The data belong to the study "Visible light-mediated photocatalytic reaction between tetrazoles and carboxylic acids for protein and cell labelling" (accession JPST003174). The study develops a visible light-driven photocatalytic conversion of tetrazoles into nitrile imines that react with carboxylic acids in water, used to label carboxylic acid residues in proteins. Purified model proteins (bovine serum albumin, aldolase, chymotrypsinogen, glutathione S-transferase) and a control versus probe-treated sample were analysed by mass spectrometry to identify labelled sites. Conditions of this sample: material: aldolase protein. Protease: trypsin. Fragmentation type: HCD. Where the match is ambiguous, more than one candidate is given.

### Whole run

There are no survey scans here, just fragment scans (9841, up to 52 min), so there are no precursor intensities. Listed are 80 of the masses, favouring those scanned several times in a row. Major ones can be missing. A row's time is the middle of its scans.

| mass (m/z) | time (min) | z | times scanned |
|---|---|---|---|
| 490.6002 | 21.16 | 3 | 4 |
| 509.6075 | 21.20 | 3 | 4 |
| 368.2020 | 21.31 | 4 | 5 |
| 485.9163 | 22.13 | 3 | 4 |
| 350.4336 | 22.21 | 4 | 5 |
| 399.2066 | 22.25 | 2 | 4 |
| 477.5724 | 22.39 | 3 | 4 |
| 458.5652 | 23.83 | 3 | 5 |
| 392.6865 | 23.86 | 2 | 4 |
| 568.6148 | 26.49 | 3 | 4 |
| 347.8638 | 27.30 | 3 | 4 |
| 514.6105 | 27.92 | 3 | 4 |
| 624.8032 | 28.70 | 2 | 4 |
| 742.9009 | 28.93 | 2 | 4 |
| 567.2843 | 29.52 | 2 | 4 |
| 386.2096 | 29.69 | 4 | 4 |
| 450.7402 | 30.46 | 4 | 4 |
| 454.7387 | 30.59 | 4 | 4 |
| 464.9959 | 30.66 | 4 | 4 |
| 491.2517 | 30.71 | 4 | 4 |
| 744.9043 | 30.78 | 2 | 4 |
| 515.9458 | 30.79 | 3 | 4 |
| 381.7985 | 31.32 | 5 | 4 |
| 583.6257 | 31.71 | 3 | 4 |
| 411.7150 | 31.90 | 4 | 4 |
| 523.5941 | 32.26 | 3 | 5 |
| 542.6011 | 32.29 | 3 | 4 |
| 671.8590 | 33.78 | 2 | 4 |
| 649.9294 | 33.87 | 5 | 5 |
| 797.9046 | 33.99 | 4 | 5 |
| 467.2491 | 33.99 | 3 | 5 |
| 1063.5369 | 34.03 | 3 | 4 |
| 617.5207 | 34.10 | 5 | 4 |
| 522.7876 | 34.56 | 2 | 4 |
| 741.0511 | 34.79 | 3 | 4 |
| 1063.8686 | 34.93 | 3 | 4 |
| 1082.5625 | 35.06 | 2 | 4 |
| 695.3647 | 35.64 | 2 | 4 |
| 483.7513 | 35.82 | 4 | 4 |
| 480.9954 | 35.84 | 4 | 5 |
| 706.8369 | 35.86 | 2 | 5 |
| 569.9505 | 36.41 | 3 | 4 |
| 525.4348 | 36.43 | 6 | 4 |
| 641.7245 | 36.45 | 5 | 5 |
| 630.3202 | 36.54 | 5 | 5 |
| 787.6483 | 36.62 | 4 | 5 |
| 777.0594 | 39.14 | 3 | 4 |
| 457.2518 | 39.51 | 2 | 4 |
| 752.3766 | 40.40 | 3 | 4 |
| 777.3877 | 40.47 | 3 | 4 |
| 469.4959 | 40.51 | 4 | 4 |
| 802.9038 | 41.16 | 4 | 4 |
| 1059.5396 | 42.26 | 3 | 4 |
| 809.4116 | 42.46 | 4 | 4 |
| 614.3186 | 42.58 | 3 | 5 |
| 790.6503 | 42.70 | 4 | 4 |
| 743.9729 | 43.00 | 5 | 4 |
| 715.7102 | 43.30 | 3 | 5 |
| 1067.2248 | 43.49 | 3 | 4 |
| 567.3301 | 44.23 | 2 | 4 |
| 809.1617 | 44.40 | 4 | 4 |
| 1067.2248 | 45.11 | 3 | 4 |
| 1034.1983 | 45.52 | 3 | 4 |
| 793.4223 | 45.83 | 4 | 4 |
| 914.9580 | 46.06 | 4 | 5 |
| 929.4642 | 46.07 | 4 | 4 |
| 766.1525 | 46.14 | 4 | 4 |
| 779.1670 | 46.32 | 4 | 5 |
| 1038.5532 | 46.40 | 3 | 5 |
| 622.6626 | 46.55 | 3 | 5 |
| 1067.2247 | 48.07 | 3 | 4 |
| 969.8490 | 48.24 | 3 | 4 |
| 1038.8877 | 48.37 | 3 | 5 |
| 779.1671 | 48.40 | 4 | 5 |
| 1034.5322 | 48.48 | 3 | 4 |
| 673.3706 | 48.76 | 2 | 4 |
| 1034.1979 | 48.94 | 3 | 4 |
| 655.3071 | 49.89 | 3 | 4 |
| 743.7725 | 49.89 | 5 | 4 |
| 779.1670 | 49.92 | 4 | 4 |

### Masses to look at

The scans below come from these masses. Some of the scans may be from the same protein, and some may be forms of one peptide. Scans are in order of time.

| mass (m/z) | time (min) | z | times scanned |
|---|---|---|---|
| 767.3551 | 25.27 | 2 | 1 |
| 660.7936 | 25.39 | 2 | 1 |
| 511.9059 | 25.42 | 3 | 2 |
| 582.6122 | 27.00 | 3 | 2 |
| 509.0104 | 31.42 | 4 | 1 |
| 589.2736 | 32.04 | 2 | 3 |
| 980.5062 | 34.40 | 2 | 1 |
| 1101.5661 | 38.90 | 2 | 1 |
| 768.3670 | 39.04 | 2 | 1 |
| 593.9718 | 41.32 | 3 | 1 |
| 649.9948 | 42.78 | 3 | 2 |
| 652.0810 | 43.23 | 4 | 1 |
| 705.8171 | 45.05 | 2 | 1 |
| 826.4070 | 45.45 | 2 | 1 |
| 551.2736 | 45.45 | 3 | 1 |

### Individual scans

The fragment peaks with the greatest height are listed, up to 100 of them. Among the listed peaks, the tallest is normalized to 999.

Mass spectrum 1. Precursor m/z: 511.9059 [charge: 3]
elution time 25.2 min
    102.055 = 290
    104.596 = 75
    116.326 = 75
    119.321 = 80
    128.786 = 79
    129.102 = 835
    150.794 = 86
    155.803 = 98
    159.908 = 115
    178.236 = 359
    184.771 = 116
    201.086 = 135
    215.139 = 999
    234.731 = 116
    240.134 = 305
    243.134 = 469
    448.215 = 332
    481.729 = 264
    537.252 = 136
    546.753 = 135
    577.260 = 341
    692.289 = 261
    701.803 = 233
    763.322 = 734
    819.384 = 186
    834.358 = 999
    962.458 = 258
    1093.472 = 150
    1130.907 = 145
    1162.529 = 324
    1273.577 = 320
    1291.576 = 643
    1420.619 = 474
Suggested sequence: LEEAEKAADESE[+57.0215]R
Chance of being right: 70%
Lower-ranked matches: none found
Ions assigned: 102.055 is E immonium, 201.086 is internal EA, 215.139 is a2, 243.134 is b2, 448.215 is y3, 481.729 is y8²⁺, 537.252 is y9-H2O²⁺, 577.260 is y4, 692.289 is y5, 701.803 is y12-H2O²⁺, 763.322 is y6, 834.358 is y7, 962.458 is y8, 1162.529 is y10, 1273.577 is y11-H2O, 1291.576 is y11, 1420.619 is y12

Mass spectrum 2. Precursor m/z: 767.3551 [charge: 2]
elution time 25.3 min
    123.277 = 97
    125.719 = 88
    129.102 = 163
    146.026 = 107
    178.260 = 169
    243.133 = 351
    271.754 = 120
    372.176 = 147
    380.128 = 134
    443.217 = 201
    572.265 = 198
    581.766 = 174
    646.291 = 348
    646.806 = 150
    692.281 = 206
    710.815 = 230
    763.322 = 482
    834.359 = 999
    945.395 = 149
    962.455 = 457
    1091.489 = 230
Suggested sequence: LEEAEKAADESE[+57.0215]R
Chance of being right: 25%
Lower-ranked matches: LEEAEKAADE[+57.0215]SER (confidence 25%); LEEAEKAAD[+57.0215]ESER (confidence 20%)
Localization is not certain.
Ions assigned for the first candidate: 243.133 is b2, 372.176 is b3, 443.217 is b4, 572.265 is b5, 581.766 is y10²⁺, 646.291 is y11²⁺, 692.281 is y5, 710.815 is y12²⁺, 763.322 is y6, 834.359 is y7, 962.455 is y8, 1091.489 is y9

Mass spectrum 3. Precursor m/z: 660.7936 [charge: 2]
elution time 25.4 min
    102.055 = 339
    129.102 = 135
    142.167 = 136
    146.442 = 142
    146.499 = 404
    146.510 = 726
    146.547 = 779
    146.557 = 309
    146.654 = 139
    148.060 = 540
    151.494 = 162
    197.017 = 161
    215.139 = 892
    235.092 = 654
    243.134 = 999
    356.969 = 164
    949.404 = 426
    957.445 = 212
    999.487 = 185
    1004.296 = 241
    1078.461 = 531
Suggested sequence: LEEAEKAADESE
Chance of being right: 90%
Lower-ranked matches: none found
Ions assigned: 102.055 is E immonium, 148.060 is y1, 215.139 is a2, 235.092 is y2, 243.134 is b2, 949.404 is y9, 957.445 is b9, 1078.461 is y10

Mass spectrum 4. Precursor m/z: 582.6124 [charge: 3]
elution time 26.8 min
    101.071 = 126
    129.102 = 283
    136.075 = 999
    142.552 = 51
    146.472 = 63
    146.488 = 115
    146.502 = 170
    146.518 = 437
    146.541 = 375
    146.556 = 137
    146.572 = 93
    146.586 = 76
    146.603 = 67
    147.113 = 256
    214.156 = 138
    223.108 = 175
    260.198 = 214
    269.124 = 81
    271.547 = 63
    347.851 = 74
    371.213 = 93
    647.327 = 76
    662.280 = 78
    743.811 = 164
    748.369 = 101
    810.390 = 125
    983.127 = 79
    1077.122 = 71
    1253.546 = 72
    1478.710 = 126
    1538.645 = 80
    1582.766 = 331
Suggested sequence: YSQKEDK[+57.0215]YEEEIK
Chance of being right: 25%
Lower-ranked matches: YSQK[+57.0215]EDKYEEEIK (confidence 20%); YSQKE[+57.0215]DKYEEEIK (confidence 15%); YSQKED[+57.0215]KYEEEIK (confidence 10%)
Localization is not certain.
Ions assigned for the first candidate: 101.071 is Q immonium, 129.102 is y1-H2O, 136.075 is Y immonium, 147.113 is y1, 223.108 is a2, 260.198 is y2, 647.327 is y5, 748.369 is y11²⁺, 810.390 is y6, 1478.710 is y11-NH3, 1582.766 is y12

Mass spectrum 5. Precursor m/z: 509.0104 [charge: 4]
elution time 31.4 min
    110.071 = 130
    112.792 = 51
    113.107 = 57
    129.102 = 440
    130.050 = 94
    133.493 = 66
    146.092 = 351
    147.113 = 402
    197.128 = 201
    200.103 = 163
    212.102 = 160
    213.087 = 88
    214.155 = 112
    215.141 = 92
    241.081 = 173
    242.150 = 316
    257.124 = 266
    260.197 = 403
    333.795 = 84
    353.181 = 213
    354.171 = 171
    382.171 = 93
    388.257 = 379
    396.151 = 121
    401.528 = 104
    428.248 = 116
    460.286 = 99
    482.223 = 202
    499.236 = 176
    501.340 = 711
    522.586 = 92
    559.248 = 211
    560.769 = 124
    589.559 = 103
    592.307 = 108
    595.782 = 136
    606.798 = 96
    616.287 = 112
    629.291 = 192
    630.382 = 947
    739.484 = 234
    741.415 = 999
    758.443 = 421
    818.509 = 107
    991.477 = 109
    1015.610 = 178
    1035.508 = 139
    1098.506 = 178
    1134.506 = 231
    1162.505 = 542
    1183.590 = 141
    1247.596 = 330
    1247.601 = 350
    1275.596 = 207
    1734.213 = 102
Suggested sequence: [+57.0215]-AQKDEEKM[+15.9949]EIQEIQLK
Chance of being right: 50%
Lower-ranked matches: AQK[+57.0215]DEEKM[+15.9949]EIQEIQLK (confidence 10%); AQKDE[+57.0215]EKM[+15.9949]EIQEIQLK (confidence 5%)
Localization is not certain.
Ions assigned for the first candidate: 129.102 is y1-H2O, 147.113 is y1, 214.155 is internal IQ-CO, 242.150 is internal IQ, 257.124 is b2, 260.197 is y2, 388.257 is y3, 501.340 is y4, 629.291 is b5, 630.382 is y5, 741.415 is y6-NH3, 758.443 is y6, 1098.506 is b9-CH4SO, 1134.506 is a9, 1162.505 is b9, 1247.596 is a10, 1275.596 is b10

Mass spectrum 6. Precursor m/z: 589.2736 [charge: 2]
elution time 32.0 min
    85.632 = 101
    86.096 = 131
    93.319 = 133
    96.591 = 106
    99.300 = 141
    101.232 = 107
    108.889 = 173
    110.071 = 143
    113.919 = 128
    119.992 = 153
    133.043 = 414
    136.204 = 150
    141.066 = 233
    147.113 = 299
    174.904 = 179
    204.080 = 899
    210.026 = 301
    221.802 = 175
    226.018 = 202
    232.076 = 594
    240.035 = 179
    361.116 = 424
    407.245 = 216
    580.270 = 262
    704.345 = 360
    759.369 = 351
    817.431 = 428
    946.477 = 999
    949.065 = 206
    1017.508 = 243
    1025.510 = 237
Suggested sequence: C[+57.0215]AELEEE[+57.0215]LK
Chance of being right: 25%
Lower-ranked matches: C[+57.0215]AELE[+57.0215]EELK (confidence 25%); C[+57.0215]AELEE[+57.0215]ELK (confidence 25%)
Localization is not certain.
Ions assigned for the first candidate: 86.096 is L/I immonium, 133.043 is a1, 147.113 is y1, 204.080 is a2, 232.076 is b2, 361.116 is b3, 580.270 is precursor-H2O²⁺, 704.345 is y5, 817.431 is y6, 946.477 is y7, 1017.508 is y8

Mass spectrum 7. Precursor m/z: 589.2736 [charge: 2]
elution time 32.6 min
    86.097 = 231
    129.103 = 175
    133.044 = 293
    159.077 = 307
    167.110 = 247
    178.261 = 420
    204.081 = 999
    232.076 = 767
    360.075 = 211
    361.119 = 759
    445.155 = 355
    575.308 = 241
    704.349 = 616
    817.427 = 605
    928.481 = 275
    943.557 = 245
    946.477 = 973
Suggested sequence: C[+57.0215]AELEEE[+57.0215]LK
Chance of being right: 35%
Lower-ranked matches: C[+57.0215]AELEE[+57.0215]ELK (confidence 35%)
Localization is not certain.
Ions assigned for the first candidate: 86.097 is L/I immonium, 129.103 is y1-H2O, 133.044 is a1, 204.081 is a2, 232.076 is b2, 361.119 is b3, 445.155 is internal EEE[+57.0215], 575.308 is y4, 704.349 is y5, 817.427 is y6, 946.477 is y7

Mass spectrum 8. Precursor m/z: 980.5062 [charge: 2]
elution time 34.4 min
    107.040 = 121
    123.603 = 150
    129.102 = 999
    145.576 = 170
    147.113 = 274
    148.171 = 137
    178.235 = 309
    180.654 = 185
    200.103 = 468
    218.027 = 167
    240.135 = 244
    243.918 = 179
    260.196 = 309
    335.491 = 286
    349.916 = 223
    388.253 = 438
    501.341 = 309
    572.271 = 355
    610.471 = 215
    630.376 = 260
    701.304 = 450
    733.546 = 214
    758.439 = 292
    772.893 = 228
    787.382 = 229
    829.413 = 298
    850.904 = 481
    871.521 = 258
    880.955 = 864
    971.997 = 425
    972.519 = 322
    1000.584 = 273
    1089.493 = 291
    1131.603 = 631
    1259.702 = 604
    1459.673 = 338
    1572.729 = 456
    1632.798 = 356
Suggested sequence: AQKDEEKMEIQEIQLK
Chance of being right: 99%
Lower-ranked matches: none found
Ions assigned: 129.102 is y1-H2O, 147.113 is y1, 200.103 is b2, 260.196 is y2, 388.253 is y3, 501.341 is y4, 572.271 is b5, 630.376 is y5, 701.304 is b6, 758.439 is y6, 829.413 is b7, 850.904 is b14²⁺, 871.521 is y7, 880.955 is y14²⁺, 971.997 is precursor-NH3²⁺, 1000.584 is y8, 1089.493 is b9, 1131.603 is y9, 1259.702 is y10, 1459.673 is b12, 1572.729 is b13, 1632.798 is y13

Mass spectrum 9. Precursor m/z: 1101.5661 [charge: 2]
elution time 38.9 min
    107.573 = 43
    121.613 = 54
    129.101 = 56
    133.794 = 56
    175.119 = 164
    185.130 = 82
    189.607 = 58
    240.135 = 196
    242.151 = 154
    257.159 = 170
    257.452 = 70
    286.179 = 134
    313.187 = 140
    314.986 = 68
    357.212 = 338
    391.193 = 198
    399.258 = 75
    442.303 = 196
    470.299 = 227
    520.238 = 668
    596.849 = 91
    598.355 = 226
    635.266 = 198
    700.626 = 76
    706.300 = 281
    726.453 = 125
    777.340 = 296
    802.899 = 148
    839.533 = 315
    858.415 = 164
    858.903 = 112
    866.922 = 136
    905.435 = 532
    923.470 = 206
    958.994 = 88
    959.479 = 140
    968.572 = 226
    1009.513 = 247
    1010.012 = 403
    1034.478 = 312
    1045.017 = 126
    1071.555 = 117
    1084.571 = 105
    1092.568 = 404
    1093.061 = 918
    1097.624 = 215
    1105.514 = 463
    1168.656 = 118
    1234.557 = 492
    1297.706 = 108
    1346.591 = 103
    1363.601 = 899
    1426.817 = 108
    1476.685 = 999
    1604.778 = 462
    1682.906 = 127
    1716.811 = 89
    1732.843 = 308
Suggested sequence: LATALQKLEEAEKAADESER
Chance of being right: 99%
Lower-ranked matches: none found
Ions assigned: 175.119 is y1, 185.130 is b2, 242.151 is internal LQ, 257.159 is internal QK, 286.179 is b3, 313.187 is internal ALQ, 357.212 is b4, 391.193 is y3, 442.303 is a5, 470.299 is b5, 520.238 is y4, 598.355 is b6, 635.266 is y5, 706.300 is y6, 726.453 is b7, 777.340 is y7, 802.899 is y14²⁺, 839.533 is b8, 858.415 is y15-NH3²⁺, 866.922 is y15²⁺, 905.435 is y8, 923.470 is y16²⁺, 958.994 is y17²⁺, 968.572 is b9, 1009.513 is y18²⁺, 1010.012 is y18²⁺+i, 1034.478 is y9, 1045.017 is y19²⁺, 1092.568 is precursor-H2O²⁺, 1093.061 is precursor-NH3²⁺, 1097.624 is b10, 1105.514 is y10, 1168.656 is b11, 1234.557 is y11, 1297.706 is b12, 1346.591 is y12-NH3, 1363.601 is y12, 1476.685 is y13, 1604.778 is y14, 1682.906 is b16, 1732.843 is y15

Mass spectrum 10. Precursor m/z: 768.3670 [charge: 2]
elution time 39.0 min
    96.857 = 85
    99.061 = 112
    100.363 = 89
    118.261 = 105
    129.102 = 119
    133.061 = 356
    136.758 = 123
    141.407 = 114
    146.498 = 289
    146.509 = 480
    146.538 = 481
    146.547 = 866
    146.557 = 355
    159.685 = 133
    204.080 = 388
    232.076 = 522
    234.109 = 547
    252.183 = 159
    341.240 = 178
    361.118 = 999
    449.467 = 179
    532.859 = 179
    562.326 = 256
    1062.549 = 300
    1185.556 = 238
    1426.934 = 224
Suggested sequence: C[+57.0215]AELEEELKTVTN
Chance of being right: 99%
Lower-ranked matches: none found
Ions assigned: 133.061 is y1, 204.080 is a2, 232.076 is b2, 234.109 is y2, 361.118 is b3, 562.326 is y5, 1062.549 is y9, 1185.556 is b10-H2O

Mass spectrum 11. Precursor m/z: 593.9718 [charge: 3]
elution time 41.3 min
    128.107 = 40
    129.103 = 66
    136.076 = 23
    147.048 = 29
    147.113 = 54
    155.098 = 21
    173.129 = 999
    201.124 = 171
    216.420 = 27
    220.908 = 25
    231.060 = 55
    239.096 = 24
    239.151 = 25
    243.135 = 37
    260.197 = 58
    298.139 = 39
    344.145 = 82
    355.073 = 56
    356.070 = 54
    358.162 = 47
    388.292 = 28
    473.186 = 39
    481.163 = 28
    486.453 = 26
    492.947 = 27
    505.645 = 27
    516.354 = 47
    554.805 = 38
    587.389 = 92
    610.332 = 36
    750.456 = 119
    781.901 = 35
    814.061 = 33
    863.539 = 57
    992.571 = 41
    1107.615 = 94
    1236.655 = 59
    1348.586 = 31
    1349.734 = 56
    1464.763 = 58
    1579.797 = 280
Suggested sequence: SIDDLEDELYAQKLK
Chance of being right: 99%
Lower-ranked matches: none found
Ions assigned: 129.103 is y1-H2O, 136.076 is Y immonium, 147.113 is y1, 173.129 is a2, 201.124 is b2, 231.060 is internal DD, 243.135 is internal LE, 260.197 is y2, 298.139 is b3-H2O, 344.145 is internal IDD, 358.162 is internal DLE, 388.292 is y3, 473.186 is internal DDLE, 516.354 is y4, 587.389 is y5, 750.456 is y6, 863.539 is y7, 992.571 is y8, 1107.615 is y9, 1236.655 is y10, 1349.734 is y11, 1464.763 is y12, 1579.797 is y13

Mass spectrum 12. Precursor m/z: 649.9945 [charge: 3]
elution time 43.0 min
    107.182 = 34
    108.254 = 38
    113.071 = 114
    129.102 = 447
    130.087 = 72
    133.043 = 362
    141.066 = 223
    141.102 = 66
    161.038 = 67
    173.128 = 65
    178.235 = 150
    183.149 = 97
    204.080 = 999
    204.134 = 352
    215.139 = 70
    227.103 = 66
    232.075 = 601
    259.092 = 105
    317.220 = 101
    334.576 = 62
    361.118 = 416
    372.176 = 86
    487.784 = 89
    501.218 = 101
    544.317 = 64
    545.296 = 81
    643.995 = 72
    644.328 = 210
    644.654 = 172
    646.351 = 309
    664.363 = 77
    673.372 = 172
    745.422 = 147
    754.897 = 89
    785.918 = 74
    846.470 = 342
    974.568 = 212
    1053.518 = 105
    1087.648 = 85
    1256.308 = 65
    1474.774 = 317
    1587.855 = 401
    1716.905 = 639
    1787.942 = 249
Suggested sequence: unidentified

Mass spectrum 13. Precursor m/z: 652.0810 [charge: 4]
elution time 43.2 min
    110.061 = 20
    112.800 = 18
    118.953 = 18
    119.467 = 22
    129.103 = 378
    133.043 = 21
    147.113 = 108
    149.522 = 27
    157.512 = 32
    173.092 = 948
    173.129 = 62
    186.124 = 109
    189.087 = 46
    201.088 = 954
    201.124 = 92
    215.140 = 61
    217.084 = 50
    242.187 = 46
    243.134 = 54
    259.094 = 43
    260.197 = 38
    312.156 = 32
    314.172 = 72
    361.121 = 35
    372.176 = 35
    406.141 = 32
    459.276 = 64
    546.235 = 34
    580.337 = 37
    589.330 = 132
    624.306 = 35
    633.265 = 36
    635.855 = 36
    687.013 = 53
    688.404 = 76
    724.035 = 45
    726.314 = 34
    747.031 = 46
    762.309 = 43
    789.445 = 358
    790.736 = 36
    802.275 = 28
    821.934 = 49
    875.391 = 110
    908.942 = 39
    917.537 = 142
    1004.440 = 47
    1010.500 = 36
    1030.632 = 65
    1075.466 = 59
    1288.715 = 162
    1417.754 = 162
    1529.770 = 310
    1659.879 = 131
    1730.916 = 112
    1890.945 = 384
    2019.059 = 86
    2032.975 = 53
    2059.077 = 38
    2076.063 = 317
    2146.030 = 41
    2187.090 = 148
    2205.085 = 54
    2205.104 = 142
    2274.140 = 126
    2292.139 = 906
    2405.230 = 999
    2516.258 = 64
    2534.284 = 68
Suggested sequence: AELSEGKC[+57.0215]AELEEELKTVTNNLK
Chance of being right: 99%
Lower-ranked matches: none found
Ions assigned: 129.103 is y1-H2O, 133.043 is C(cam) immonium, 147.113 is y1, 173.092 is a2, 173.129 is internal LS-CO, 186.124 is internal GK, 189.087 is internal SE-CO, 201.088 is b2, 201.124 is internal LS, 215.140 is internal EL-CO, 217.084 is internal SE, 242.187 is y2-H2O, 243.134 is internal EL, 259.094 is internal EE, 260.197 is y2, 314.172 is b3, 361.121 is internal C[+57.0215]AE, 372.176 is internal ELE, 459.276 is y8²⁺, 580.337 is y10²⁺, 589.330 is y5, 635.855 is y11-H2O²⁺, 688.404 is y6, 789.445 is y7, 821.934 is y14-NH3²⁺, 875.391 is b8, 908.942 is b16²⁺, 917.537 is y8, 1030.632 is y9, 1075.466 is b10, 1288.715 is y11, 1417.754 is y12, 1659.879 is y14, 1730.916 is y15, 1890.945 is y16, 2019.059 is y17, 2076.063 is y18, 2187.090 is y19-H2O, 2205.104 is y19, 2274.140 is y20-H2O, 2292.139 is y20, 2405.230 is y21, 2516.258 is y22-H2O, 2534.284 is y22

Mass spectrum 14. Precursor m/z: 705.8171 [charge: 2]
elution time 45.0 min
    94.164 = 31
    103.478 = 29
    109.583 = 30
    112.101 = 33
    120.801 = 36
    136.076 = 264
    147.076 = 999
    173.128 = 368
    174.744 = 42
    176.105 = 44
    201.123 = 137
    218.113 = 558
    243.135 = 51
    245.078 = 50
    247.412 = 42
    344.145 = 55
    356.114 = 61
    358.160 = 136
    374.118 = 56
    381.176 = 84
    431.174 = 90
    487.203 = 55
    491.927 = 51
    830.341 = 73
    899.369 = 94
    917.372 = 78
Against scan 11, the neutral mass is about 369.27 Da lighter. Shared peaks include that scan's b2. Moved by the same mass: scan 11's y4 to 147.076 (y1 here), y5 to 218.113 (y2 here), y6 to 381.176 (y3 here).
Suggested sequence: SIDDLEDELYAQ
Chance of being right: 99%
Lower-ranked matches: none found
Ions assigned: 136.076 is Y immonium, 147.076 is y1, 173.128 is a2, 201.123 is b2, 218.113 is y2, 243.135 is internal LE, 245.078 is internal ED, 344.145 is internal IDD, 358.160 is internal DLE, 374.118 is internal EDE, 381.176 is y3, 431.174 is b4, 487.203 is internal LEDE, 899.369 is b8-H2O, 917.372 is b8

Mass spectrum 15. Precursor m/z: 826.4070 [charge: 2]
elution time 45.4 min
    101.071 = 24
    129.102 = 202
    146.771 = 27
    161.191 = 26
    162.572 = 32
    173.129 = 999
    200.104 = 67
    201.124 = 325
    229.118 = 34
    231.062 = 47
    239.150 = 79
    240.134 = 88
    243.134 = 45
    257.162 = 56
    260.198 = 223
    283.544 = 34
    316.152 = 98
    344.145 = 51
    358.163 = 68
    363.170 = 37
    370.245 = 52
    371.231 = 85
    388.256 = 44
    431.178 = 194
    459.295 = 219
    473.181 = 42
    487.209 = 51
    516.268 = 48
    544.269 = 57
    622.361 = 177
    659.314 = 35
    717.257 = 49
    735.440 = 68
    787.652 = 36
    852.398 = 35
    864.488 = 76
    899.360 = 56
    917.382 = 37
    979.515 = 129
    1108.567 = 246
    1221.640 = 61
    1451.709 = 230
Relative to scan 11, the neutral mass is about 128.09 Da lighter. The peaks in common include that scan's b2. Moved by the same mass: scan 11's y3 to 260.198 (y2 here), y4 to 388.256 (y3 here), y5 to 459.295 (y4 here), y6 to 622.361 (y5 here), y7 to 735.440 (y6 here).
Suggested sequence: SIDDLEDELYAQKL
Chance of being right: 99%
Lower-ranked matches: none found
Ions assigned: 101.071 is Q immonium, 173.129 is a2, 200.104 is internal AQ, 201.124 is b2, 229.118 is internal ID, 231.062 is internal DD, 243.134 is internal LE, 257.162 is internal QK, 260.198 is y2, 316.152 is b3, 344.145 is internal IDD, 358.163 is internal DLE, 363.170 is internal YAQ, 370.245 is y3-H2O, 371.231 is y3-NH3, 388.256 is y3, 431.178 is b4, 459.295 is y4, 487.209 is internal LEDE, 516.268 is a5, 544.269 is b5, 622.361 is y5, 735.440 is y6, 864.488 is y7, 899.360 is b8-H2O, 917.382 is b8, 979.515 is y8, 1108.567 is y9, 1221.640 is y10, 1451.709 is y12

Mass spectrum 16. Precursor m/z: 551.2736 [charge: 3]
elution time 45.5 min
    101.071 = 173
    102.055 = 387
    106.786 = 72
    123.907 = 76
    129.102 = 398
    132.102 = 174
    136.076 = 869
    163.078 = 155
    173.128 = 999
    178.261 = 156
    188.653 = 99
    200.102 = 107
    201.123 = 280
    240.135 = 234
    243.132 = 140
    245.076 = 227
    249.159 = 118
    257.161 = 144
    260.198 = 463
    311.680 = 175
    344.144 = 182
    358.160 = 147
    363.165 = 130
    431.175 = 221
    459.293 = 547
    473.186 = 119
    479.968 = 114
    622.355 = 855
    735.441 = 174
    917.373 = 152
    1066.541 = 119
The same neutral mass as scan 15, at another charge and at about the same time. The peaks in common include scan 15's b2, b4, b8, y2, y4, y5 and y6.
Suggested sequence: SIDDLEDELYAQKL
Chance of being right: 99%
Lower-ranked matches: none found
Ions assigned: 101.071 is Q immonium, 102.055 is E immonium, 132.102 is y1, 136.076 is Y immonium, 173.128 is a2, 200.102 is internal AQ, 201.123 is b2, 243.132 is internal LE, 245.076 is internal ED, 257.161 is internal QK, 260.198 is y2, 311.680 is y5²⁺, 344.144 is internal IDD, 358.160 is internal DLE, 363.165 is internal YAQ, 431.175 is b4, 459.293 is y4, 473.186 is internal DDLE, 622.355 is y5, 735.441 is y6, 917.373 is b8

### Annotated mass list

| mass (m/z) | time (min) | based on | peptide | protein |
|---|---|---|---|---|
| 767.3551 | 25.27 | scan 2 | LEEAEKAADESE[+57.0215]R (only a guess) | TPM1 (or a close relative), if the peptide is right |
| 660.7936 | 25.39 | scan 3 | LEEAEKAADESE | TPM1 (or a close relative) |
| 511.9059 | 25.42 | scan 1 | LEEAEKAADESE[+57.0215]R (uncertain) | TPM1 (or a close relative), if the peptide is right |
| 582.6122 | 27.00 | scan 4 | YSQKEDK[+57.0215]YEEEIK (only a guess) | TPM1 (or a close relative), if the peptide is right |
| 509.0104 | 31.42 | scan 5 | [+57.0215]-AQKDEEKM[+15.9949]EIQEIQLK (uncertain) | TPM1, if the peptide is right |
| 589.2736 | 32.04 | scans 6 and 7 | C[+57.0215]AELEEE[+57.0215]LK (only a guess) | TPM1, if the peptide is right |
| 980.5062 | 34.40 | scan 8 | AQKDEEKMEIQEIQLK | TPM1 |
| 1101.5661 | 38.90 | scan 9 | LATALQKLEEAEKAADESER | TPM1 (or a close relative) |
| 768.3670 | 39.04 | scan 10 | C[+57.0215]AELEEELKTVTN | TPM1 |
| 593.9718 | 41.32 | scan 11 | SIDDLEDELYAQKLK | TPM1 |
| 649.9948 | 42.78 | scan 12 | not assigned | - |
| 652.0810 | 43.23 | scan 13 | AELSEGKC[+57.0215]AELEEELKTVTNNLK | TPM1 |
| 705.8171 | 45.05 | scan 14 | SIDDLEDELYAQ | TPM1 |
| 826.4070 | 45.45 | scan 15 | SIDDLEDELYAQKL | TPM1 |
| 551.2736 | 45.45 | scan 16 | SIDDLEDELYAQKL | TPM1 |

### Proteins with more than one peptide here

- Scans 3, 8, 9, 10, 11, 13, 14, 15 and 16: 8 peptides of Tropomyosin alpha-1 chain (TPM1, P58772). These scans cover residues 106-125, 134-149, 183-205 and 252-266 of its 284 residues. 2 of the peptides could also come from a close relative. Scans 1, 2, 4, 5, 6 and 7 may belong here too.